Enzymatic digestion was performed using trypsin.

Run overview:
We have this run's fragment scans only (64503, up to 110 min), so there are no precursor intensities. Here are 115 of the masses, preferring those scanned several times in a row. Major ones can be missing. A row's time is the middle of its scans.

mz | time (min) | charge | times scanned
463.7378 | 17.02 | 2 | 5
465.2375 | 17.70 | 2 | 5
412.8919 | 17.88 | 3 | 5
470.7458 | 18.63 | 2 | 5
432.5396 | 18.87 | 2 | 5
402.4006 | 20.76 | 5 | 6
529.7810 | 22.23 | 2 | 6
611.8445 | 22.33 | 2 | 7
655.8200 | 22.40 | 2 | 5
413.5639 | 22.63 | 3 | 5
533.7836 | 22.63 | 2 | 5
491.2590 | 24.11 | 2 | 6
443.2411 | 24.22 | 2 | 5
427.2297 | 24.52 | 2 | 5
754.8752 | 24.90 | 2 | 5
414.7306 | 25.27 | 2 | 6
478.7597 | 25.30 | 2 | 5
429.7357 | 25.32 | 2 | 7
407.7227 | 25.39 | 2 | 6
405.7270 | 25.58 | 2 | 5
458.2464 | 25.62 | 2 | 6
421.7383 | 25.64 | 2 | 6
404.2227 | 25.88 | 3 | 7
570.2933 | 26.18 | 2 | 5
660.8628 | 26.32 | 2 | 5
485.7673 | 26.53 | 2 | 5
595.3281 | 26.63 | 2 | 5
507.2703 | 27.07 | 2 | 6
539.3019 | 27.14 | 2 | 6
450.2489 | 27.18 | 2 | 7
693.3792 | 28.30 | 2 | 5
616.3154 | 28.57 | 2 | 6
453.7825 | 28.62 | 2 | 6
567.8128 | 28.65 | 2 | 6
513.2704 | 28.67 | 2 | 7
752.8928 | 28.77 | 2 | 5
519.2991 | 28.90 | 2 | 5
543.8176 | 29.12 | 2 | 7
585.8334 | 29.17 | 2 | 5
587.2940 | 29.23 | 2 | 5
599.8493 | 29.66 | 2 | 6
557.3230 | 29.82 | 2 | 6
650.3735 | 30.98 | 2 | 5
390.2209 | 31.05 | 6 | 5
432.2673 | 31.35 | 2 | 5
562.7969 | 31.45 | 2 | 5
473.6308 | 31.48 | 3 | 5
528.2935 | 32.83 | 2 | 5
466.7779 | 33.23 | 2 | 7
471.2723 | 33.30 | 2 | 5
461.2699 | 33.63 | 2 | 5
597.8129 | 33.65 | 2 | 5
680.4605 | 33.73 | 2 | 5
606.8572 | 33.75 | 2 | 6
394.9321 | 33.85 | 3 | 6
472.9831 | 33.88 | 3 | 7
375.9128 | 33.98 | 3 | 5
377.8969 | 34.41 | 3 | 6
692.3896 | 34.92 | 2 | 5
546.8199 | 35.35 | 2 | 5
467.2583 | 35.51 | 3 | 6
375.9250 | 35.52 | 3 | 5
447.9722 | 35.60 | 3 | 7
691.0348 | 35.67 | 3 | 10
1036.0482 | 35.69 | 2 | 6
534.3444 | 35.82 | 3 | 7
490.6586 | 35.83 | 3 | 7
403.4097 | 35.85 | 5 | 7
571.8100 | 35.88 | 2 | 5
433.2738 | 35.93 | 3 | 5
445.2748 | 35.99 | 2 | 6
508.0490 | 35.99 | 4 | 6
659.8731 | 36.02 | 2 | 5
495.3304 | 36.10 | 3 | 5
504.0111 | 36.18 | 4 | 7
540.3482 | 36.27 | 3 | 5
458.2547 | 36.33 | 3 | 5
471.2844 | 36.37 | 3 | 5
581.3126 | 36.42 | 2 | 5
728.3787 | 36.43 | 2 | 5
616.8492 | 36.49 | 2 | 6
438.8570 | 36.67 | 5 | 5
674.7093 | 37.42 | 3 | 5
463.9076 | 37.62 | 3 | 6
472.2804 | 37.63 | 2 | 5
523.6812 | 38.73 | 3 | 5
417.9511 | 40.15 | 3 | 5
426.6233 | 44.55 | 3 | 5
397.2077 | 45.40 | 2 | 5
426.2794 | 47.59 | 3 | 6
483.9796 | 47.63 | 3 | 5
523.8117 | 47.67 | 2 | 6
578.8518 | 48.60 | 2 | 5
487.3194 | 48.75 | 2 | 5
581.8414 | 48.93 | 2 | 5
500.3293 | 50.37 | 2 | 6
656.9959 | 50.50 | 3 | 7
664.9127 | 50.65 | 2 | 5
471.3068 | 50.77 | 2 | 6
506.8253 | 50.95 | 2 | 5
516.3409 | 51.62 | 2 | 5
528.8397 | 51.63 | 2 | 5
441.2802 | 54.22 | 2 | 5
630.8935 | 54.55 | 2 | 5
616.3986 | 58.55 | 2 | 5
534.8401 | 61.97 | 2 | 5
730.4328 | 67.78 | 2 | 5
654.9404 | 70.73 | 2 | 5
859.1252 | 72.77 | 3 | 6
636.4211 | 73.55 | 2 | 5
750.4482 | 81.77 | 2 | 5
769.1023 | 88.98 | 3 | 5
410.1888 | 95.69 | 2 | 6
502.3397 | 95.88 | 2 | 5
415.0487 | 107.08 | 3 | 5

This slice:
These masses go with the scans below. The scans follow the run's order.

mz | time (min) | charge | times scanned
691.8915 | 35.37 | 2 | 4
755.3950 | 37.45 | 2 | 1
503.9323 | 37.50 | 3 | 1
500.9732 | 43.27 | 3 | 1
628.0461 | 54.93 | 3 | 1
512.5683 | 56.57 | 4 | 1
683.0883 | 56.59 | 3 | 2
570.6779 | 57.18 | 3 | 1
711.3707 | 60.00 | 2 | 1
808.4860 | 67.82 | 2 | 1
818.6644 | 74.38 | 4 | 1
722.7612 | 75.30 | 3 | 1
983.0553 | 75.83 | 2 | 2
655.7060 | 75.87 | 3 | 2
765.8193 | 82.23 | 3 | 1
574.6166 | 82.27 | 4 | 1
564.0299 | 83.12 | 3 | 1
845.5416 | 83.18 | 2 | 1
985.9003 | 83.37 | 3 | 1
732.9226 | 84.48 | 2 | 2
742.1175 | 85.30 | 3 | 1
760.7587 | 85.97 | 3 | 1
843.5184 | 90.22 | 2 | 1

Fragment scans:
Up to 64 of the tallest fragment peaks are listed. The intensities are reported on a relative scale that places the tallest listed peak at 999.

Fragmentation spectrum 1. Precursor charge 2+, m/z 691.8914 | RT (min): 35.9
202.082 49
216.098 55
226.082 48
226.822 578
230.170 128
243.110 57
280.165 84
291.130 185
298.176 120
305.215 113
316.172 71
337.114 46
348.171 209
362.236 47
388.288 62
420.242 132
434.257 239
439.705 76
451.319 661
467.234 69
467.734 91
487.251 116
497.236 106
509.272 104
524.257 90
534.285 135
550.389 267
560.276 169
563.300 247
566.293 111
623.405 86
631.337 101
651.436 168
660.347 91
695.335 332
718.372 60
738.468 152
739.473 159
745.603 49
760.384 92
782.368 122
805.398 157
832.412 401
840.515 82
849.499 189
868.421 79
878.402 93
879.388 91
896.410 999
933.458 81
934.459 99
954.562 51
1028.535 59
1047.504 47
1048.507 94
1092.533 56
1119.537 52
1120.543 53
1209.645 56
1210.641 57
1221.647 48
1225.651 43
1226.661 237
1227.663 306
Sequence: (tmtpro)-DNPETAK(tmtpro) (0.90)
Fragment annotation:
202.082 49 none
216.098 55 none
226.082 48 none
226.822 578 none
230.170 128 none
243.110 57 none
280.165 84 none
291.130 185 none
298.176 120 none
305.215 113 cleaved tag
316.172 71 none
337.114 46 none
348.171 209 none
362.236 47 none
388.288 62 none
420.242 132 b1
434.257 239 none
439.705 76 none
451.319 661 y1
467.234 69 none
467.734 91 none
487.251 116 none
497.236 106 none
509.272 104 none
524.257 90 none
534.285 135 b2
550.389 267 none
560.276 169 none
563.300 247 none
566.293 111 none
623.405 86 y3
631.337 101 b3
651.436 168 none
660.347 91 none
695.335 332 none
718.372 60 none
738.468 152 none
739.473 159 none
745.603 49 none
760.384 92 b4
782.368 122 none
805.398 157 none
832.412 401 none
840.515 82 none
849.499 189 y5
868.421 79 none
878.402 93 none
879.388 91 none
896.410 999 none
933.458 81 none
934.459 99 none
954.562 51 none
1028.535 59 none
1047.504 47 none
1048.507 94 none
1092.533 56 none
1119.537 52 none
1120.543 53 none
1209.645 56 none
1210.641 57 none
1221.647 48 none
1225.651 43 none
1226.661 237 none
1227.663 306 none

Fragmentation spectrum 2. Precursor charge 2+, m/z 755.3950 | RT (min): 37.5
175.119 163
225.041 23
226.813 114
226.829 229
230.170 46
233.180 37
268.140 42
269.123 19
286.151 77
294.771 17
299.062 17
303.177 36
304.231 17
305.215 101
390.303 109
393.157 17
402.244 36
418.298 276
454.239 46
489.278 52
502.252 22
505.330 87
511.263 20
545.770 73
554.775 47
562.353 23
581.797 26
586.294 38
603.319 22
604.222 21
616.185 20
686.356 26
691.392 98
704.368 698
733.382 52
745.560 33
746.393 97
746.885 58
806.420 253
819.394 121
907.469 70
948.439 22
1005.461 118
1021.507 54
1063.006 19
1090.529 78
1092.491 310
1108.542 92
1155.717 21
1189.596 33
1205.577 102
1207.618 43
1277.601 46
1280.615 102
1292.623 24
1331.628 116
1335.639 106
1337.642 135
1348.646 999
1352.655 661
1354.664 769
Sequence: (tmtpro)-LSGEDTNSVQR (0.99)
Fragment annotation:
175.119 163 y1
225.041 23 none
226.813 114 none
226.829 229 none
230.170 46 none
233.180 37 none
268.140 42 none
269.123 19 none
286.151 77 y2-NH3
294.771 17 none
299.062 17 none
303.177 36 y2
304.231 17 none
305.215 101 cleaved tag
390.303 109 a1
393.157 17 none
402.244 36 y3
418.298 276 b1
454.239 46 none
489.278 52 y4
502.252 22 none
505.330 87 b2
511.263 20 none
545.770 73 none
554.775 47 none
562.353 23 b3
581.797 26 none
586.294 38 y5-NH3
603.319 22 y5
604.222 21 none
616.185 20 none
686.356 26 y6-H2O
691.392 98 b4
704.368 698 y6
733.382 52 none
745.560 33 none
746.393 97 precursor-H2O++
746.885 58 precursor-NH3++
806.420 253 b5
819.394 121 y7
907.469 70 b6
948.439 22 y8
1005.461 118 y9
1021.507 54 b7
1063.006 19 none
1090.529 78 b8-H2O
1092.491 310 y10
1108.542 92 b8
1155.717 21 none
1189.596 33 b9-H2O
1205.577 102 none
1207.618 43 b9
1277.601 46 none
1280.615 102 none
1292.623 24 none
1331.628 116 none
1335.639 106 none
1337.642 135 none
1348.646 999 none
1352.655 661 none
1354.664 769 none

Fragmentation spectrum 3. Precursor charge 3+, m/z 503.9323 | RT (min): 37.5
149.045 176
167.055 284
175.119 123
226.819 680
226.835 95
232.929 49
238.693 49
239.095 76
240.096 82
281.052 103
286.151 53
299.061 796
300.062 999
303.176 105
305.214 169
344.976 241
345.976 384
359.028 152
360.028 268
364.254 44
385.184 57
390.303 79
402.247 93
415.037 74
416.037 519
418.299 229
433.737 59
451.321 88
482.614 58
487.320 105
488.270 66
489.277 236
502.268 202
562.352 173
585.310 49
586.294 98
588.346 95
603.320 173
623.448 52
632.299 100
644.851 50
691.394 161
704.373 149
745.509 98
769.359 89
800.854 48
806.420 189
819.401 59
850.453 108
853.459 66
The same neutral mass as scan 2, in a different charge state and at about the same time. Shared peaks include that scan's b5, y1, y2, y3, y4, y5, y6 and y7.
Sequence: (tmtpro)-LSGEDTNSVQR (0.99)
Fragment annotation:
149.045 176 none
167.055 284 none
175.119 123 y1
226.819 680 none
226.835 95 none
232.929 49 none
238.693 49 none
239.095 76 none
240.096 82 none
281.052 103 none
286.151 53 y2-NH3
299.061 796 none
300.062 999 none
303.176 105 y2
305.214 169 cleaved tag
344.976 241 none
345.976 384 none
359.028 152 none
360.028 268 none
364.254 44 none
385.184 57 none
390.303 79 a1
402.247 93 y3
415.037 74 none
416.037 519 none
418.299 229 b1
433.737 59 none
451.321 88 none
482.614 58 none
487.320 105 b2-H2O
488.270 66 none
489.277 236 y4
502.268 202 none
562.352 173 b3
585.310 49 y5-H2O
586.294 98 y5-NH3
588.346 95 none
603.320 173 y5
623.448 52 none
632.299 100 none
644.851 50 none
691.394 161 b4
704.373 149 y6
745.509 98 none
769.359 89 none
800.854 48 none
806.420 189 b5
819.401 59 y7
850.453 108 none
853.459 66 none

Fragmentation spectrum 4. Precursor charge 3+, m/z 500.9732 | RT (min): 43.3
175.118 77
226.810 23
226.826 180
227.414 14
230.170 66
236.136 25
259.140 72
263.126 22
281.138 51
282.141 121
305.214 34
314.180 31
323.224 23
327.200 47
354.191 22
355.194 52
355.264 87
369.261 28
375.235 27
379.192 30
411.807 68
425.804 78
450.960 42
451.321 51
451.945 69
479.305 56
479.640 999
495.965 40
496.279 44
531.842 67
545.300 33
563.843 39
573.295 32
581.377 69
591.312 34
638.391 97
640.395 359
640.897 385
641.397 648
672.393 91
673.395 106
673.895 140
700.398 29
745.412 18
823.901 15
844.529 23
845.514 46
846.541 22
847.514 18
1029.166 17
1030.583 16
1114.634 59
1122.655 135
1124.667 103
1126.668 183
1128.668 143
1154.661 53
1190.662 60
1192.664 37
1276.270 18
Sequence: (tmtpro)-K(tmtpro)LM(ox)EVTR (0.90)
Fragment annotation:
175.118 77 y1
226.810 23 none
226.826 180 none
227.414 14 none
230.170 66 none
236.136 25 none
259.140 72 y2-NH3
263.126 22 none
281.138 51 none
282.141 121 none
305.214 34 cleaved tag
314.180 31 none
323.224 23 none
327.200 47 none
354.191 22 none
355.194 52 none
355.264 87 none
369.261 28 b1++
375.235 27 y3
379.192 30 none
411.807 68 none
425.804 78 b2++
450.960 42 none
451.321 51 none
451.945 69 none
479.305 56 none
479.640 999 precursor-CH4SO+++
495.965 40 none
496.279 44 none
531.842 67 none
545.300 33 none
563.843 39 b4++
573.295 32 none
581.377 69 none
591.312 34 none
638.391 97 none
640.395 359 none
640.897 385 none
641.397 648 none
672.393 91 none
673.395 106 none
673.895 140 none
700.398 29 y6-CH4SO
745.412 18 none
823.901 15 none
844.529 23 none
845.514 46 none
846.541 22 none
847.514 18 none
1029.166 17 none
1030.583 16 none
1114.634 59 none
1122.655 135 none
1124.667 103 none
1126.668 183 b4
1128.668 143 none
1154.661 53 none
1190.662 60 none
1192.664 37 none
1276.270 18 none

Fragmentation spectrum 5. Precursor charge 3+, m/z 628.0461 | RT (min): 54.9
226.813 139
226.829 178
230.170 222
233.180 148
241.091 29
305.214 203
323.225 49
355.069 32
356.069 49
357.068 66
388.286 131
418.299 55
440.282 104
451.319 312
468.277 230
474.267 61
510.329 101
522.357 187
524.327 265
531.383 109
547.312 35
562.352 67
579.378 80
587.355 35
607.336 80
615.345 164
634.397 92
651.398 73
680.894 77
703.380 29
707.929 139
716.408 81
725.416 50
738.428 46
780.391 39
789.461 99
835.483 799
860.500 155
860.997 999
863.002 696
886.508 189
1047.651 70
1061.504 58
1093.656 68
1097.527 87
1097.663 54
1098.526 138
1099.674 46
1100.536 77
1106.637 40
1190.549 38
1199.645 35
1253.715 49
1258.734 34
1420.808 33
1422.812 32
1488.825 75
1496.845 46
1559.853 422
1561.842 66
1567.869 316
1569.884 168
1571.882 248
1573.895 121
Sequence: (tmtpro)-YFK(tmtpro)PSEAK(tmtpro) (0.99)
Fragment annotation:
226.813 139 none
226.829 178 none
230.170 222 none
233.180 148 none
241.091 29 none
305.214 203 cleaved tag
323.225 49 none
355.069 32 none
356.069 49 none
357.068 66 none
388.286 131 none
418.299 55 none
440.282 104 a1
451.319 312 y1
468.277 230 b1
474.267 61 none
510.329 101 none
522.357 187 y2
524.327 265 b3++
531.383 109 none
547.312 35 none
562.352 67 none
579.378 80 none
587.355 35 a2
607.336 80 none
615.345 164 b2
634.397 92 y6++
651.398 73 y3
680.894 77 b6++
703.380 29 none
707.929 139 y7++
716.408 81 b7++
725.416 50 none
738.428 46 y4
780.391 39 none
789.461 99 none
835.483 799 y5
860.500 155 none
860.997 999 none
863.002 696 none
886.508 189 none
1047.651 70 b3
1061.504 58 none
1093.656 68 none
1097.527 87 none
1097.663 54 none
1098.526 138 none
1099.674 46 none
1100.536 77 none
1106.637 40 none
1190.549 38 none
1199.645 35 none
1253.715 49 none
1258.734 34 none
1420.808 33 none
1422.812 32 none
1488.825 75 none
1496.845 46 none
1559.853 422 none
1561.842 66 none
1567.869 316 none
1569.884 168 none
1571.882 248 none
1573.895 121 none

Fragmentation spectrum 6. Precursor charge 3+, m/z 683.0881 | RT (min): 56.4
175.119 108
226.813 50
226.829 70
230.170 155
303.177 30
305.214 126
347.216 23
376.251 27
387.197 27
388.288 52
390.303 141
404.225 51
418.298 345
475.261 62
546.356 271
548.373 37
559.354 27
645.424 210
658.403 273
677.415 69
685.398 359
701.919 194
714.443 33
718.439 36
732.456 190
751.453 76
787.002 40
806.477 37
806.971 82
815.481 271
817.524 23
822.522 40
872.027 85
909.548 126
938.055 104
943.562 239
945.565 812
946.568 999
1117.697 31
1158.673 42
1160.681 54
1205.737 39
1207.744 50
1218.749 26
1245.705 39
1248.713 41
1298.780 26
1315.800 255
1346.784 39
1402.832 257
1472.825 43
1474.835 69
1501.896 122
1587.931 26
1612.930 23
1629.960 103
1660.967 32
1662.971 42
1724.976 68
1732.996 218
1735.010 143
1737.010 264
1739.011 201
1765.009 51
Sequence: (tmtpro)-IQVSPTK(tmtpro)PLATQR (0.99)
Fragment annotation:
175.119 108 y1
226.813 50 none
226.829 70 none
230.170 155 none
303.177 30 y2
305.214 126 cleaved tag
347.216 23 none
376.251 27 none
387.197 27 y3-NH3
388.288 52 none
390.303 141 a1
404.225 51 y3
418.298 345 b1
475.261 62 y4
546.356 271 b2
548.373 37 none
559.354 27 y7++
645.424 210 b3
658.403 273 y9++
677.415 69 precursor-NH3+++
685.398 359 y6
701.919 194 y10++
714.443 33 b4-H2O
718.439 36 int SPTK(tmtpro)
732.456 190 b4
751.453 76 y11++
787.002 40 b9++
806.477 37 y12-H2O++
806.971 82 y12-NH3++
815.481 271 y12++
817.524 23 none
822.522 40 b10++
872.027 85 none
909.548 126 none
938.055 104 none
943.562 239 none
945.565 812 none
946.568 999 none
1117.697 31 y7
1158.673 42 none
1160.681 54 none
1205.737 39 none
1207.744 50 none
1218.749 26 y8
1245.705 39 none
1248.713 41 none
1298.780 26 y9-NH3
1315.800 255 y9
1346.784 39 none
1402.832 257 y10
1472.825 43 none
1474.835 69 none
1501.896 122 y11
1587.931 26 none
1612.930 23 y12-NH3
1629.960 103 y12
1660.967 32 none
1662.971 42 none
1724.976 68 none
1732.996 218 none
1735.010 143 none
1737.010 264 none
1739.011 201 none
1765.009 51 none

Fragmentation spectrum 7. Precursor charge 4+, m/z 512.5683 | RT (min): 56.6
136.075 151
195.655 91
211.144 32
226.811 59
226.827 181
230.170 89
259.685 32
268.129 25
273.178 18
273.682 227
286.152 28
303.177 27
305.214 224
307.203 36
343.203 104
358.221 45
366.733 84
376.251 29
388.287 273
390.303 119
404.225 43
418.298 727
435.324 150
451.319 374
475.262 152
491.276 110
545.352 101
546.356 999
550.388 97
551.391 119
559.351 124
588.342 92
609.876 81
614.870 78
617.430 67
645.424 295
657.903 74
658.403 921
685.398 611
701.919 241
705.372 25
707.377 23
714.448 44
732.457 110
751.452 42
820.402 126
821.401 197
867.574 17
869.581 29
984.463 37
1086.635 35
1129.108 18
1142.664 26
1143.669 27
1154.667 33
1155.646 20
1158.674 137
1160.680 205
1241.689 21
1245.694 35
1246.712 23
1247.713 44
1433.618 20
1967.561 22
Same neutral mass as scan 6, in a different charge state and at about the same time. Recurring here: that scan's y2, y3, y4, y6, y7++, y9++, y10++ and y11++.
Sequence: (tmtpro)-IQVSPTK(tmtpro)PLATQR (0.99)
Fragment annotation:
136.075 151 none
195.655 91 none
211.144 32 int PL
226.811 59 none
226.827 181 none
230.170 89 none
259.685 32 none
268.129 25 none
273.178 18 none
273.682 227 none
286.152 28 y2-NH3
303.177 27 y2
305.214 224 cleaved tag
307.203 36 none
343.203 104 y6++
358.221 45 none
366.733 84 none
376.251 29 none
388.287 273 none
390.303 119 a1
404.225 43 y3
418.298 727 b1
435.324 150 none
451.319 374 none
475.262 152 y4
491.276 110 none
545.352 101 none
546.356 999 b2
550.388 97 none
551.391 119 none
559.351 124 y7++
588.342 92 y5
609.876 81 y8++
614.870 78 none
617.430 67 a3
645.424 295 b3
657.903 74 none
658.403 921 y9++
685.398 611 y6
701.919 241 y10++
705.372 25 none
707.377 23 none
714.448 44 b4-H2O
732.457 110 b4
751.452 42 y11++
820.402 126 none
821.401 197 none
867.574 17 none
869.581 29 none
984.463 37 none
1086.635 35 none
1129.108 18 none
1142.664 26 none
1143.669 27 none
1154.667 33 none
1155.646 20 none
1158.674 137 none
1160.680 205 none
1241.689 21 none
1245.694 35 none
1246.712 23 none
1247.713 44 none
1433.618 20 none
1967.561 22 none

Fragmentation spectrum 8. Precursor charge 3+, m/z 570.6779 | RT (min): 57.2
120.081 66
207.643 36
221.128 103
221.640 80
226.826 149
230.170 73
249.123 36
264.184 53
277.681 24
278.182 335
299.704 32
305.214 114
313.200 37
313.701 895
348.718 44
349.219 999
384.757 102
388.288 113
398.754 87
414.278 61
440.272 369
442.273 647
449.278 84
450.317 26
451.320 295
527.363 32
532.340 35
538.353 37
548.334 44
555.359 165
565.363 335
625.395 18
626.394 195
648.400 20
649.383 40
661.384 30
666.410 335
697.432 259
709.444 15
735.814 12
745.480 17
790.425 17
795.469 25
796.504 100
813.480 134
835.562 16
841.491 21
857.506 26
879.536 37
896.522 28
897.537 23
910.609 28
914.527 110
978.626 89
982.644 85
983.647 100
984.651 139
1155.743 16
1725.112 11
Sequence: (tmtpro)-HIAAVTFTNK(tmtpro) (0.99)
Fragment annotation:
120.081 66 imm F
207.643 36 none
221.128 103 int TF-CO
221.640 80 b1++
226.826 149 none
230.170 73 none
249.123 36 int TF
264.184 53 none
277.681 24 none
278.182 335 b2++
299.704 32 none
305.214 114 cleaved tag
313.200 37 none
313.701 895 b3++
348.718 44 none
349.219 999 b4++
384.757 102 none
388.288 113 none
398.754 87 b5++
414.278 61 a1
440.272 369 b6-H2O++
442.273 647 b1
449.278 84 b6++
450.317 26 none
451.320 295 y1
527.363 32 a2
532.340 35 none
538.353 37 none
548.334 44 y2-NH3
555.359 165 b2
565.363 335 y2
625.395 18 none
626.394 195 b3
648.400 20 y3-H2O
649.383 40 y3-NH3
661.384 30 none
666.410 335 y3
697.432 259 b4
709.444 15 none
735.814 12 none
745.480 17 none
790.425 17 none
795.469 25 y4-H2O
796.504 100 b5
813.480 134 y4
835.562 16 none
841.491 21 none
857.506 26 none
879.536 37 b6-H2O
896.522 28 y5-H2O
897.537 23 none
910.609 28 none
914.527 110 y5
978.626 89 none
982.644 85 none
983.647 100 none
984.651 139 none
1155.743 16 none
1725.112 11 none

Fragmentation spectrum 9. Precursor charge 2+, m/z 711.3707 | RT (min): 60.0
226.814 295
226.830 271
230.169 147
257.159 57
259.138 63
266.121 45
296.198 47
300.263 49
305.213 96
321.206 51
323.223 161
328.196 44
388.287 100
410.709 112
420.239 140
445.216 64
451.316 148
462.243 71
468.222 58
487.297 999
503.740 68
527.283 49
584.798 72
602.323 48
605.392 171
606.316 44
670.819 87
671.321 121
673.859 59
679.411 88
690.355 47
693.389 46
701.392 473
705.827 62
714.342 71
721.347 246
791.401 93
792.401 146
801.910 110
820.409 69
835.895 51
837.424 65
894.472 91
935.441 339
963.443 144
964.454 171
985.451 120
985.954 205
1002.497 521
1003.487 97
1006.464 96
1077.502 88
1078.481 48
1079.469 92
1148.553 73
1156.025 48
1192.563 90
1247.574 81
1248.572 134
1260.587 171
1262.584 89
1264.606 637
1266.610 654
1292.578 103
Sequence: (tmtpro)-DWDVN(deam)AAAVR (0.99)
Fragment annotation:
226.814 295 none
226.830 271 none
230.169 147 none
257.159 57 y2-NH3
259.138 63 none
266.121 45 none
296.198 47 none
300.263 49 none
305.213 96 cleaved tag
321.206 51 none
323.223 161 none
328.196 44 y3-NH3
388.287 100 none
410.709 112 none
420.239 140 b1
445.216 64 none
451.316 148 none
462.243 71 none
468.222 58 none
487.297 999 y5
503.740 68 none
527.283 49 none
584.798 72 none
602.323 48 y6
605.392 171 none
606.316 44 b2
670.819 87 none
671.321 121 none
673.859 59 none
679.411 88 none
690.355 47 none
693.389 46 none
701.392 473 y7
705.827 62 none
714.342 71 none
721.347 246 b3
791.401 93 none
792.401 146 none
801.910 110 none
820.409 69 b4
835.895 51 none
837.424 65 none
894.472 91 none
935.441 339 b5
963.443 144 none
964.454 171 none
985.451 120 none
985.954 205 none
1002.497 521 y9
1003.487 97 none
1006.464 96 b6
1077.502 88 b7
1078.481 48 none
1079.469 92 none
1148.553 73 b8
1156.025 48 none
1192.563 90 none
1247.574 81 none
1248.572 134 none
1260.587 171 none
1262.584 89 none
1264.606 637 none
1266.610 654 none
1292.578 103 none

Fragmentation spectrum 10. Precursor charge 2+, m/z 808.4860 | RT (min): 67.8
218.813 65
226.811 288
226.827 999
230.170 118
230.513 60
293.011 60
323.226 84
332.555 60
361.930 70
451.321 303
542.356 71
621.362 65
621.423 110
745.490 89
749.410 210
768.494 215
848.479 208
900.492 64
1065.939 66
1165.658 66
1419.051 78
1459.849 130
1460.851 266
Sequence: (tmtpro)-SGTAQVFGLK(tmtpro) (0.99)
Fragment annotation:
218.813 65 none
226.811 288 none
226.827 999 none
230.170 118 none
230.513 60 none
293.011 60 none
323.226 84 none
332.555 60 none
361.930 70 none
451.321 303 y1
542.356 71 none
621.362 65 none
621.423 110 y3
745.490 89 none
749.410 210 b5
768.494 215 y4
848.479 208 b6
900.492 64 none
1065.939 66 none
1165.658 66 b9
1419.051 78 none
1459.849 130 none
1460.851 266 none

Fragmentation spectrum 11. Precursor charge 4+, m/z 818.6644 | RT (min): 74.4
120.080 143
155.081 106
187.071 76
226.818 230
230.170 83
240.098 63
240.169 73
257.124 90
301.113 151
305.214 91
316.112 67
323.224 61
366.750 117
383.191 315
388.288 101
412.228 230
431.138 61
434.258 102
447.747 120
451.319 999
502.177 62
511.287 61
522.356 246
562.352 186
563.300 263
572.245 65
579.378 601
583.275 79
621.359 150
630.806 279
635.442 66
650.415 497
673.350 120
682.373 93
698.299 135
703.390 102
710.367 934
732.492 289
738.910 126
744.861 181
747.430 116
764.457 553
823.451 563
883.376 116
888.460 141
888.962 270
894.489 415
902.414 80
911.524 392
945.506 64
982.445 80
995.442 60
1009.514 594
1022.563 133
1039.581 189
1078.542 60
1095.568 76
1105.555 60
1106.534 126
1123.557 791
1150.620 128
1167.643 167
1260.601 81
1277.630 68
Sequence: (tmtpro)-EEFLADNPGIDAEDANVQQFNAQK(tmtpro) (0.99)
Fragment annotation:
120.080 143 imm F
155.081 106 int PG
187.071 76 int AD
226.818 230 none
230.170 83 none
240.098 63 none
240.169 73 none
257.124 90 int QQ
301.113 151 int ADN
305.214 91 cleaved tag
316.112 67 int DAE
323.224 61 none
366.750 117 none
383.191 315 int PGID
388.288 101 none
412.228 230 none
431.138 61 int DAED
434.258 102 b1
447.747 120 none
451.319 999 y1
502.177 62 none
511.287 61 none
522.356 246 none
562.352 186 y2-NH3
563.300 263 b2
572.245 65 none
579.378 601 y2
583.275 79 int PGIDAE
621.359 150 none
630.806 279 none
635.442 66 none
650.415 497 y3
673.350 120 none
682.373 93 a3
698.299 135 none
703.390 102 none
710.367 934 b3
732.492 289 none
738.910 126 none
744.861 181 none
747.430 116 y4-NH3
764.457 553 y4
823.451 563 b4
883.376 116 none
888.460 141 none
888.962 270 none
894.489 415 b5
902.414 80 none
911.524 392 y5
945.506 64 none
982.445 80 none
995.442 60 none
1009.514 594 b6
1022.563 133 y6-NH3
1039.581 189 y6
1078.542 60 none
1095.568 76 a7
1105.555 60 b7-H2O
1106.534 126 b7-NH3
1123.557 791 b7
1150.620 128 y7-NH3
1167.643 167 y7
1260.601 81 b9-NH3
1277.630 68 b9

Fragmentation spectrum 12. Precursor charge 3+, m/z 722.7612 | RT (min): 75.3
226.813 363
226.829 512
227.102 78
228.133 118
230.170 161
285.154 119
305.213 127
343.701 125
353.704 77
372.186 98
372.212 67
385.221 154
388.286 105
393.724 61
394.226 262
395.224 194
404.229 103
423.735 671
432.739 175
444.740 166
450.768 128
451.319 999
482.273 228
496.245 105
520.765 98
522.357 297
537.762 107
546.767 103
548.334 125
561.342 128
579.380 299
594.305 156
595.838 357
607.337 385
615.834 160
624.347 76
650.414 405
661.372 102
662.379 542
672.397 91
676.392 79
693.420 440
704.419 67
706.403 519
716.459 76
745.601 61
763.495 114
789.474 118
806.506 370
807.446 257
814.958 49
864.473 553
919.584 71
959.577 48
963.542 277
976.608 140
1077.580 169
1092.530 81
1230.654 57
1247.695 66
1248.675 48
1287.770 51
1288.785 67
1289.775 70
Sequence: (tmtpro)-SSGAVTGVNLGILNQK(tmtpro) (0.99)
Fragment annotation:
226.813 363 none
226.829 512 none
227.102 78 none
228.133 118 int GAV
230.170 161 none
285.154 119 int NLG
305.213 127 cleaved tag
343.701 125 none
353.704 77 none
372.186 98 int TGVN
372.212 67 none
385.221 154 none
388.286 105 none
393.724 61 none
394.226 262 none
395.224 194 none
404.229 103 none
423.735 671 none
432.739 175 none
444.740 166 none
450.768 128 none
451.319 999 y1
482.273 228 none
496.245 105 none
520.765 98 none
522.357 297 none
537.762 107 none
546.767 103 none
548.334 125 none
561.342 128 none
579.380 299 y2
594.305 156 none
595.838 357 none
607.337 385 b4
615.834 160 none
624.347 76 none
650.414 405 none
661.372 102 none
662.379 542 none
672.397 91 none
676.392 79 y3-NH3
693.420 440 y3
704.419 67 none
706.403 519 b5
716.459 76 none
745.601 61 none
763.495 114 none
789.474 118 y4-NH3
806.506 370 y4
807.446 257 b6
814.958 49 none
864.473 553 b7
919.584 71 y5
959.577 48 y6-NH3
963.542 277 b8
976.608 140 y6
1077.580 169 b9
1092.530 81 none
1230.654 57 b11-NH3
1247.695 66 b11
1248.675 48 none
1287.770 51 none
1288.785 67 none
1289.775 70 none

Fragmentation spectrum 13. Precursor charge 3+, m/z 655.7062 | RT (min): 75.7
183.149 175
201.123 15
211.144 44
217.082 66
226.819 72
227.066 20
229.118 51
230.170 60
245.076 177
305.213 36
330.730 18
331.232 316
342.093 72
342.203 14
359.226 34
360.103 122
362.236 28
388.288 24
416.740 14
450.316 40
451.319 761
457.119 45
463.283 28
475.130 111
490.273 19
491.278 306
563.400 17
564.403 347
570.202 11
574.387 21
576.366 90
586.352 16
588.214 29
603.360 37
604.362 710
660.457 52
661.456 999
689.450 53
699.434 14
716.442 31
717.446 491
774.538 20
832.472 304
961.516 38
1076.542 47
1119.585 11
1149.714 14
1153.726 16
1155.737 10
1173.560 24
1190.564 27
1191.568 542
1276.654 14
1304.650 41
Sequence: (tmtpro)-GEIIDEDDLPIK(tmtpro) (0.99)
Fragment annotation:
183.149 175 int LP-CO
201.123 15 int ID-CO
211.144 44 int LP
217.082 66 int DE-CO
226.819 72 none
227.066 20 int DE-H2O
229.118 51 int ID
230.170 60 none
245.076 177 int DE
305.213 36 cleaved tag
330.730 18 none
331.232 316 y3++
342.093 72 int DED-H2O
342.203 14 int IID
359.226 34 none
360.103 122 int DED
362.236 28 b1
388.288 24 none
416.740 14 none
450.316 40 none
451.319 761 y1
457.119 45 none
463.283 28 a2
475.130 111 int DEDD
490.273 19 none
491.278 306 b2
563.400 17 none
564.403 347 y2
570.202 11 none
574.387 21 none
576.366 90 a3
586.352 16 b3-H2O
588.214 29 none
603.360 37 none
604.362 710 b3
660.457 52 none
661.456 999 y3
689.450 53 a4
699.434 14 b4-H2O
716.442 31 none
717.446 491 b4
774.538 20 y4
832.472 304 b5
961.516 38 b6
1076.542 47 b7
1119.585 11 none
1149.714 14 none
1153.726 16 none
1155.737 10 none
1173.560 24 b8-H2O
1190.564 27 none
1191.568 542 b8
1276.654 14 a9
1304.650 41 b9

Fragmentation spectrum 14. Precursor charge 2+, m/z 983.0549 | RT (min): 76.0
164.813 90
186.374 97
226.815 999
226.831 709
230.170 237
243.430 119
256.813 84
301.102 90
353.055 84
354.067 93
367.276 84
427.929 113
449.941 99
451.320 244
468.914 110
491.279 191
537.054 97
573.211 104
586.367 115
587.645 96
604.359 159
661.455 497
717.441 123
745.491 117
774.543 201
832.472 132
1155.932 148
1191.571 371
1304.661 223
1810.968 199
The same neutral mass as scan 13, in a different charge state and at about the same time. The peaks in common include that scan's b3, b4, b5, b8, b9, y1, y3 and y4.
Sequence: (tmtpro)-GEIIDEDDLPIK(tmtpro) (0.99)
Fragment annotation:
164.813 90 none
186.374 97 none
226.815 999 none
226.831 709 none
230.170 237 none
243.430 119 none
256.813 84 none
301.102 90 none
353.055 84 none
354.067 93 none
367.276 84 none
427.929 113 none
449.941 99 none
451.320 244 y1
468.914 110 none
491.279 191 b2
537.054 97 none
573.211 104 none
586.367 115 none
587.645 96 none
604.359 159 b3
661.455 497 y3
717.441 123 b4
745.491 117 none
774.543 201 y4
832.472 132 b5
1155.932 148 none
1191.571 371 b8
1304.661 223 b9
1810.968 199 none

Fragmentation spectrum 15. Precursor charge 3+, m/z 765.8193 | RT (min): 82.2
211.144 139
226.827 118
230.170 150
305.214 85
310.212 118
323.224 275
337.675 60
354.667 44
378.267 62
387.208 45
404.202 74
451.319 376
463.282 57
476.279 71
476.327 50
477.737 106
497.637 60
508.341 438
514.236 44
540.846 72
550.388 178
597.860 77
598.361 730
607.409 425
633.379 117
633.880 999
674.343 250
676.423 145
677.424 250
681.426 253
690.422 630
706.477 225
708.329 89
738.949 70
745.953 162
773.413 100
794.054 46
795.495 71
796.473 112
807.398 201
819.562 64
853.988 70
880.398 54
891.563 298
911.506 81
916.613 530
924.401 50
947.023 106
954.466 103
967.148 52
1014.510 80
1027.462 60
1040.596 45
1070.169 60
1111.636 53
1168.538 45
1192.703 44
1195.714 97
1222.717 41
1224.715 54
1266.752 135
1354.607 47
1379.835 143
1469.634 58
Sequence: (tmtpro)-K(tmtpro)TLEDAIPLVVGK(tmtpro) (0.99)
Fragment annotation:
211.144 139 int IP
226.827 118 none
230.170 150 none
305.214 85 cleaved tag
310.212 118 int PLV
323.224 275 none
337.675 60 none
354.667 44 none
378.267 62 none
387.208 45 none
404.202 74 none
451.319 376 y1
463.282 57 none
476.279 71 none
476.327 50 b3++
477.737 106 none
497.637 60 none
508.341 438 y2
514.236 44 none
540.846 72 b4++
550.388 178 none
597.860 77 none
598.361 730 b5++
607.409 425 y3
633.379 117 none
633.880 999 b6++
674.343 250 none
676.423 145 none
677.424 250 none
681.426 253 none
690.422 630 b7++
706.477 225 y4
708.329 89 none
738.949 70 b8++
745.953 162 none
773.413 100 none
794.054 46 none
795.495 71 b9++
796.473 112 none
807.398 201 none
819.562 64 y5
853.988 70 none
880.398 54 none
891.563 298 none
911.506 81 none
916.613 530 y6
924.401 50 none
947.023 106 none
954.466 103 none
967.148 52 none
1014.510 80 none
1027.462 60 none
1040.596 45 none
1070.169 60 none
1111.636 53 none
1168.538 45 none
1192.703 44 none
1195.714 97 b5
1222.717 41 none
1224.715 54 none
1266.752 135 b6
1354.607 47 none
1379.835 143 b7
1469.634 58 none

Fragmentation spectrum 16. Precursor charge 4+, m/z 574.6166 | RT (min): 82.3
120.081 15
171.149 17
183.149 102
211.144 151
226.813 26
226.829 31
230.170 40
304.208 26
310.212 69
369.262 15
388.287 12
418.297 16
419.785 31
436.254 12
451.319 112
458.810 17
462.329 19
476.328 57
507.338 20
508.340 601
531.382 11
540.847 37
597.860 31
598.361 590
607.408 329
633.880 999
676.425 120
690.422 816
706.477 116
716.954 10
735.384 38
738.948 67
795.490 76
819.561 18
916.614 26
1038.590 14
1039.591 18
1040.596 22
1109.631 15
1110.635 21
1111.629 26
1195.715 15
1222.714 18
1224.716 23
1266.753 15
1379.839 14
The same neutral mass as scan 15, in a different charge state and at about the same time. Shared peaks include scan 15's b8++, b9++, y1, y2, y3, y4, y5 and y6.
Sequence: (tmtpro)-K(tmtpro)TLEDAIPLVVGK(tmtpro) (0.99)
Fragment annotation:
120.081 15 none
171.149 17 none
183.149 102 int IP-CO
211.144 151 int IP
226.813 26 none
226.829 31 none
230.170 40 none
304.208 26 y3++
310.212 69 int PLV
369.262 15 b1++
388.287 12 none
418.297 16 none
419.785 31 b2++
436.254 12 none
451.319 112 y1
458.810 17 y6++
462.329 19 none
476.328 57 b3++
507.338 20 none
508.340 601 y2
531.382 11 none
540.847 37 b4++
597.860 31 none
598.361 590 b5++
607.408 329 y3
633.880 999 b6++
676.425 120 none
690.422 816 b7++
706.477 116 y4
716.954 10 none
735.384 38 none
738.948 67 b8++
795.490 76 b9++
819.561 18 y5
916.614 26 y6
1038.590 14 none
1039.591 18 none
1040.596 22 none
1109.631 15 none
1110.635 21 none
1111.629 26 none
1195.715 15 b5
1222.714 18 none
1224.716 23 none
1266.753 15 b6
1379.839 14 b7

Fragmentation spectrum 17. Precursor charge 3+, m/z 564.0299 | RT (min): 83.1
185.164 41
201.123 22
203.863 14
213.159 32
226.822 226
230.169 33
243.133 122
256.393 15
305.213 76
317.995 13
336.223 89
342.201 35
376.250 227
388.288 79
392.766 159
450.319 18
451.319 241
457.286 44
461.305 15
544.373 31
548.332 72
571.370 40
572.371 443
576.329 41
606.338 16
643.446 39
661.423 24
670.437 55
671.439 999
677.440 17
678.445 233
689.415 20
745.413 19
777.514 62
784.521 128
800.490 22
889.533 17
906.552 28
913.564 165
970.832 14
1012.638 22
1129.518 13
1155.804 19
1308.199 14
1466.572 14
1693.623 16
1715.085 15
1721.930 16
Sequence: (tmtpro)-APVVIEVLNK(tmtpro) (0.99)
Fragment annotation:
185.164 41 int VI-CO
201.123 22 none
203.863 14 none
213.159 32 int VI
226.822 226 none
230.169 33 none
243.133 122 int IE
256.393 15 none
305.213 76 cleaved tag
317.995 13 none
336.223 89 none
342.201 35 int VIE
376.250 227 b1
388.288 79 none
392.766 159 none
450.319 18 none
451.319 241 y1
457.286 44 none
461.305 15 none
544.373 31 a3
548.332 72 y2-NH3
571.370 40 none
572.371 443 b3
576.329 41 none
606.338 16 none
643.446 39 a4
661.423 24 y3-NH3
670.437 55 none
671.439 999 b4
677.440 17 none
678.445 233 y3
689.415 20 none
745.413 19 none
777.514 62 y4
784.521 128 b5
800.490 22 none
889.533 17 y5-NH3
906.552 28 y5
913.564 165 b6
970.832 14 none
1012.638 22 b7
1129.518 13 none
1155.804 19 none
1308.199 14 none
1466.572 14 none
1693.623 16 none
1715.085 15 none
1721.930 16 none

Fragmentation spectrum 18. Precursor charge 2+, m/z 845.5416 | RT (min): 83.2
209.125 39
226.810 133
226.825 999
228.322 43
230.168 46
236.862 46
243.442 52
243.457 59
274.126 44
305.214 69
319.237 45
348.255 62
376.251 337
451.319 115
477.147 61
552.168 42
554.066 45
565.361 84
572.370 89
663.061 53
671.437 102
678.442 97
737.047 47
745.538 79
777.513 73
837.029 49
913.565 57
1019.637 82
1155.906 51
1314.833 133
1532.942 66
Same neutral mass as scan 17, in a different charge state and at about the same time. Recurring here: that scan's b1, b3, b4, b6, y1, y3 and y4.
Sequence: (tmtpro)-APVVIEVLNK(tmtpro) (0.99)
Fragment annotation:
209.125 39 none
226.810 133 none
226.825 999 none
228.322 43 none
230.168 46 none
236.862 46 none
243.442 52 none
243.457 59 none
274.126 44 none
305.214 69 cleaved tag
319.237 45 none
348.255 62 a1
376.251 337 b1
451.319 115 y1
477.147 61 none
552.168 42 none
554.066 45 none
565.361 84 y2
572.370 89 b3
663.061 53 none
671.437 102 b4
678.442 97 y3
737.047 47 none
745.538 79 none
777.513 73 y4
837.029 49 precursor-NH3++
913.565 57 b6
1019.637 82 y6
1155.906 51 none
1314.833 133 y9
1532.942 66 none

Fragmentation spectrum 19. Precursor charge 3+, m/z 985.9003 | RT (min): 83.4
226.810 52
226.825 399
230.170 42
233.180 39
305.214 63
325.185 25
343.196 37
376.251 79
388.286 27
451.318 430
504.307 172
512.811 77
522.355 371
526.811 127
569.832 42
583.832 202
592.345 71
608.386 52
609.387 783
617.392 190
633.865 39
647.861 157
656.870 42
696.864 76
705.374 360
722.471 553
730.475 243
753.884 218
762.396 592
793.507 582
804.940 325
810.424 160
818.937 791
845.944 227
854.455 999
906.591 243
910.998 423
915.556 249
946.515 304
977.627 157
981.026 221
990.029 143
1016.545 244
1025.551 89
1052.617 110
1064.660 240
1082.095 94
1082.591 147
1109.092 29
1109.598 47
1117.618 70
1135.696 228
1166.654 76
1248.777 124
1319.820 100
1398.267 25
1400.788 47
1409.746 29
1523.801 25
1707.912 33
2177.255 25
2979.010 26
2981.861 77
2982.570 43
Sequence: (tmtpro)-AQLIGQHNQDNLALASALALSAK(tmtpro) (0.99)
Fragment annotation:
226.810 52 none
226.825 399 none
230.170 42 none
233.180 39 none
305.214 63 cleaved tag
325.185 25 none
343.196 37 int ALAS
376.251 79 b1
388.286 27 none
451.318 430 y1
504.307 172 b2
512.811 77 none
522.355 371 y2
526.811 127 b7++
569.832 42 none
583.832 202 b8++
592.345 71 none
608.386 52 none
609.387 783 y3
617.392 190 b3
633.865 39 none
647.861 157 b9++
656.870 42 none
696.864 76 b10-NH3++
705.374 360 b10++
722.471 553 y4
730.475 243 b4
753.884 218 b11-NH3++
762.396 592 b11++
793.507 582 y5
804.940 325 none
810.424 160 b12-NH3++
818.937 791 b12++
845.944 227 b13-NH3++
854.455 999 b13++
906.591 243 y6
910.998 423 b14++
915.556 249 b6
946.515 304 b15++
977.627 157 y7
981.026 221 b16-H2O++
990.029 143 b16++
1016.545 244 b17-H2O++
1025.551 89 b17++
1052.617 110 b7
1064.660 240 y8
1082.095 94 b18++
1082.591 147 b18++ isotope
1109.092 29 b19-NH3++
1109.598 47 b19-NH3++ isotope
1117.618 70 b19++
1135.696 228 y9
1166.654 76 b8
1248.777 124 y10
1319.820 100 y11
1398.267 25 none
1400.788 47 none
1409.746 29 b10
1523.801 25 none
1707.912 33 b13
2177.255 25 none
2979.010 26 none
2981.861 77 none
2982.570 43 none

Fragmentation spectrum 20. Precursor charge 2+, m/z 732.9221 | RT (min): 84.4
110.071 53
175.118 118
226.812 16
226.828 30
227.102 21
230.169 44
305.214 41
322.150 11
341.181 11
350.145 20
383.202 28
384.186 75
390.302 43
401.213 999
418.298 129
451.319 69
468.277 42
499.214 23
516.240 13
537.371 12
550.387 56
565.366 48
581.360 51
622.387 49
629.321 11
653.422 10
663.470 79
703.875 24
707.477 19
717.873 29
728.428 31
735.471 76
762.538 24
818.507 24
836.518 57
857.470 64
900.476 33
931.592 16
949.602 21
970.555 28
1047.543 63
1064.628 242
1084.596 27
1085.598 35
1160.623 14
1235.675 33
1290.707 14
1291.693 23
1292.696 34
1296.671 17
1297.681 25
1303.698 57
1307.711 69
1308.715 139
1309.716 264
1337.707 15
Sequence: (tmtpro)-LFGLTIDPER (0.99)
Fragment annotation:
110.071 53 none
175.118 118 y1
226.812 16 none
226.828 30 none
227.102 21 int PE
230.169 44 none
305.214 41 cleaved tag
322.150 11 none
341.181 11 none
350.145 20 none
383.202 28 y3-H2O
384.186 75 y3-NH3
390.302 43 a1
401.213 999 y3
418.298 129 b1
451.319 69 none
468.277 42 none
499.214 23 y4-NH3
516.240 13 y4
537.371 12 a2
550.387 56 none
565.366 48 b2
581.360 51 none
622.387 49 b3
629.321 11 y5
653.422 10 none
663.470 79 none
703.875 24 none
707.477 19 a4
717.873 29 none
728.428 31 none
735.471 76 b4
762.538 24 none
818.507 24 b5-H2O
836.518 57 b5
857.470 64 none
900.476 33 y8
931.592 16 b6-H2O
949.602 21 b6
970.555 28 none
1047.543 63 y9
1064.628 242 b7
1084.596 27 none
1085.598 35 none
1160.623 14 none
1235.675 33 none
1290.707 14 none
1291.693 23 none
1292.696 34 none
1296.671 17 none
1297.681 25 none
1303.698 57 none
1307.711 69 none
1308.715 139 none
1309.716 264 none
1337.707 15 none
Apparently also in the isolation window: (tmtpro)-YIFELNPDHVLVK(tmtpro), charge 3, m/z 732.43; its peaks: y1 451.319, y2 550.387, b2 581.360, y3 663.470, b3 728.428, y4 762.538, b4 857.470, b5 970.555, b6 1084.596, b8 1296.671

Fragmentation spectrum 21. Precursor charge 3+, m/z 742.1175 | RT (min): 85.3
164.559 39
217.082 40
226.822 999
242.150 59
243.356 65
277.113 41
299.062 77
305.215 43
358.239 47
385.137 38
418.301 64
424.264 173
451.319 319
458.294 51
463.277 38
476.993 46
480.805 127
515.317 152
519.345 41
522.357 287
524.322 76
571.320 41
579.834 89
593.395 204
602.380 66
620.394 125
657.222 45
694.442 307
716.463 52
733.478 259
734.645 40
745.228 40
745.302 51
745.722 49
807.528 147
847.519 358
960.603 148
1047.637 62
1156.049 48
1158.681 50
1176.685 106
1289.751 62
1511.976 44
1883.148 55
Sequence: (tmtpro)-ITTLNISELQITAAK(tmtpro) (0.99)
Fragment annotation:
164.559 39 none
217.082 40 int SE
226.822 999 none
242.150 59 int LQ
243.356 65 none
277.113 41 none
299.062 77 none
305.215 43 cleaved tag
358.239 47 none
385.137 38 none
418.301 64 b1
424.264 173 none
451.319 319 y1
458.294 51 none
463.277 38 none
476.993 46 none
480.805 127 none
515.317 152 none
519.345 41 b2
522.357 287 y2
524.322 76 none
571.320 41 none
579.834 89 none
593.395 204 y3
602.380 66 b3-H2O
620.394 125 b3
657.222 45 none
694.442 307 y4
716.463 52 none
733.478 259 b4
734.645 40 none
745.228 40 none
745.302 51 none
745.722 49 none
807.528 147 y5
847.519 358 b5
960.603 148 b6
1047.637 62 b7
1156.049 48 none
1158.681 50 b8-H2O
1176.685 106 b8
1289.751 62 b9
1511.976 44 none
1883.148 55 none

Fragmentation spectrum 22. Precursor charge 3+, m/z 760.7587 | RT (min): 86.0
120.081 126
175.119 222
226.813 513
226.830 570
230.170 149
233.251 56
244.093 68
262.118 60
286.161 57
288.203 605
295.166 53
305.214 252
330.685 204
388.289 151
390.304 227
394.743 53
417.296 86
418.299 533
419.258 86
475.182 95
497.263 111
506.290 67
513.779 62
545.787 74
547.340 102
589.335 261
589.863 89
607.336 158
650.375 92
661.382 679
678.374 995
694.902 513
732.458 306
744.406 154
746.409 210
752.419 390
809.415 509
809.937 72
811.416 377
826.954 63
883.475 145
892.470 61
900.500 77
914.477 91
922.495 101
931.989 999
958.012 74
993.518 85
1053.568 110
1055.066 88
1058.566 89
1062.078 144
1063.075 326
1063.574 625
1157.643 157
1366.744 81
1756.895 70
Sequence: (tmtpro)-IPFDDTLGSLTARPGFLR (0.98)
Fragment annotation:
120.081 126 imm F
175.119 222 y1
226.813 513 none
226.830 570 none
230.170 149 none
233.251 56 none
244.093 68 none
262.118 60 none
286.161 57 none
288.203 605 y2
295.166 53 none
305.214 252 cleaved tag
330.685 204 none
388.289 151 none
390.304 227 a1
394.743 53 none
417.296 86 none
418.299 533 b1
419.258 86 none
475.182 95 int PFDD
497.263 111 none
506.290 67 none
513.779 62 none
545.787 74 none
547.340 102 none
589.335 261 y5
589.863 89 none
607.336 158 none
650.375 92 none
661.382 679 none
678.374 995 none
694.902 513 y13++
732.458 306 none
744.406 154 none
746.409 210 none
752.419 390 y14++
809.415 509 none
809.937 72 y15++
811.416 377 none
826.954 63 none
883.475 145 y16++
892.470 61 b5
900.500 77 y8-NH3
914.477 91 none
922.495 101 none
931.989 999 y17++
958.012 74 none
993.518 85 b6
1053.568 110 b17++
1055.066 88 none
1058.566 89 none
1062.078 144 none
1063.075 326 none
1063.574 625 none
1157.643 157 y11-NH3
1366.744 81 none
1756.895 70 none
Apparently also in the isolation window: (tmtpro)-NSTAMLTTFNEVNMK(tmtpro)PIMDLR, charge 4, m/z 759.40; its peaks: b2 506.290, b3 607.336, b4 678.374, y6 744.406, b5 809.415, b6 922.495

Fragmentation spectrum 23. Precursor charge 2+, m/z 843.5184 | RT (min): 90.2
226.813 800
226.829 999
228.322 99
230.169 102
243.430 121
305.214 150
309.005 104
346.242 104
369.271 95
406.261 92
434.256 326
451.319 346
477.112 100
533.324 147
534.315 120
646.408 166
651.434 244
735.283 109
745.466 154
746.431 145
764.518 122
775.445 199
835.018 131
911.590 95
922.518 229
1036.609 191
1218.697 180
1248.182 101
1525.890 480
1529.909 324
Sequence: (tmtpro)-EVLEFLSLK(tmtpro) (0.90); alternatively (tmtpro)-EVIEFLSLK(tmtpro) (0.05)
The sequence fits with Ile and with Leu.
Fragment annotation (best match):
226.813 800 none
226.829 999 none
228.322 99 none
230.169 102 none
243.430 121 none
305.214 150 cleaved tag
309.005 104 none
346.242 104 none
369.271 95 none
406.261 92 a1
434.256 326 b1
451.319 346 y1
477.112 100 none
533.324 147 b2
534.315 120 none
646.408 166 b3
651.434 244 y3
735.283 109 none
745.466 154 none
746.431 145 none
764.518 122 y4
775.445 199 b4
835.018 131 none
911.590 95 y5
922.518 229 b5
1036.609 191 none
1218.697 180 none
1248.182 101 none
1525.890 480 none
1529.909 324 none

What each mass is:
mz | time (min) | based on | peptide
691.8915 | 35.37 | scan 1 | (tmtpro)-DNPETAK(tmtpro)
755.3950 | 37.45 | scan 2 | (tmtpro)-LSGEDTNSVQR
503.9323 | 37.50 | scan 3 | (tmtpro)-LSGEDTNSVQR
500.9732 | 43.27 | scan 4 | (tmtpro)-K(tmtpro)LM(ox)EVTR
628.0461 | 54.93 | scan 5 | (tmtpro)-YFK(tmtpro)PSEAK(tmtpro)
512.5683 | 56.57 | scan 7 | (tmtpro)-IQVSPTK(tmtpro)PLATQR
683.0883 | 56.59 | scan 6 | (tmtpro)-IQVSPTK(tmtpro)PLATQR
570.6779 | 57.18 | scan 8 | (tmtpro)-HIAAVTFTNK(tmtpro)
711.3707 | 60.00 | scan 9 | (tmtpro)-DWDVN(deam)AAAVR
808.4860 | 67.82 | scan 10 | (tmtpro)-SGTAQVFGLK(tmtpro)
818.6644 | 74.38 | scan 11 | (tmtpro)-EEFLADNPGIDAEDANVQQFNAQK(tmtpro)
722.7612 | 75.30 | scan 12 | (tmtpro)-SSGAVTGVNLGILNQK(tmtpro)
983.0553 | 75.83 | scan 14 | (tmtpro)-GEIIDEDDLPIK(tmtpro)
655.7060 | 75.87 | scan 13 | (tmtpro)-GEIIDEDDLPIK(tmtpro)
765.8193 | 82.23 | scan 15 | (tmtpro)-K(tmtpro)TLEDAIPLVVGK(tmtpro)
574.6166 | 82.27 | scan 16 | (tmtpro)-K(tmtpro)TLEDAIPLVVGK(tmtpro)
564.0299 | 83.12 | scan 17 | (tmtpro)-APVVIEVLNK(tmtpro)
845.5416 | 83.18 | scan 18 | (tmtpro)-APVVIEVLNK(tmtpro)
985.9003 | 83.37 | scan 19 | (tmtpro)-AQLIGQHNQDNLALASALALSAK(tmtpro)
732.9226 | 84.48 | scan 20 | (tmtpro)-LFGLTIDPER
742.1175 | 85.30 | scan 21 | (tmtpro)-ITTLNISELQITAAK(tmtpro)
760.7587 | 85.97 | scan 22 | (tmtpro)-IPFDDTLGSLTARPGFLR
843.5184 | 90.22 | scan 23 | (tmtpro)-EVLEFLSLK(tmtpro)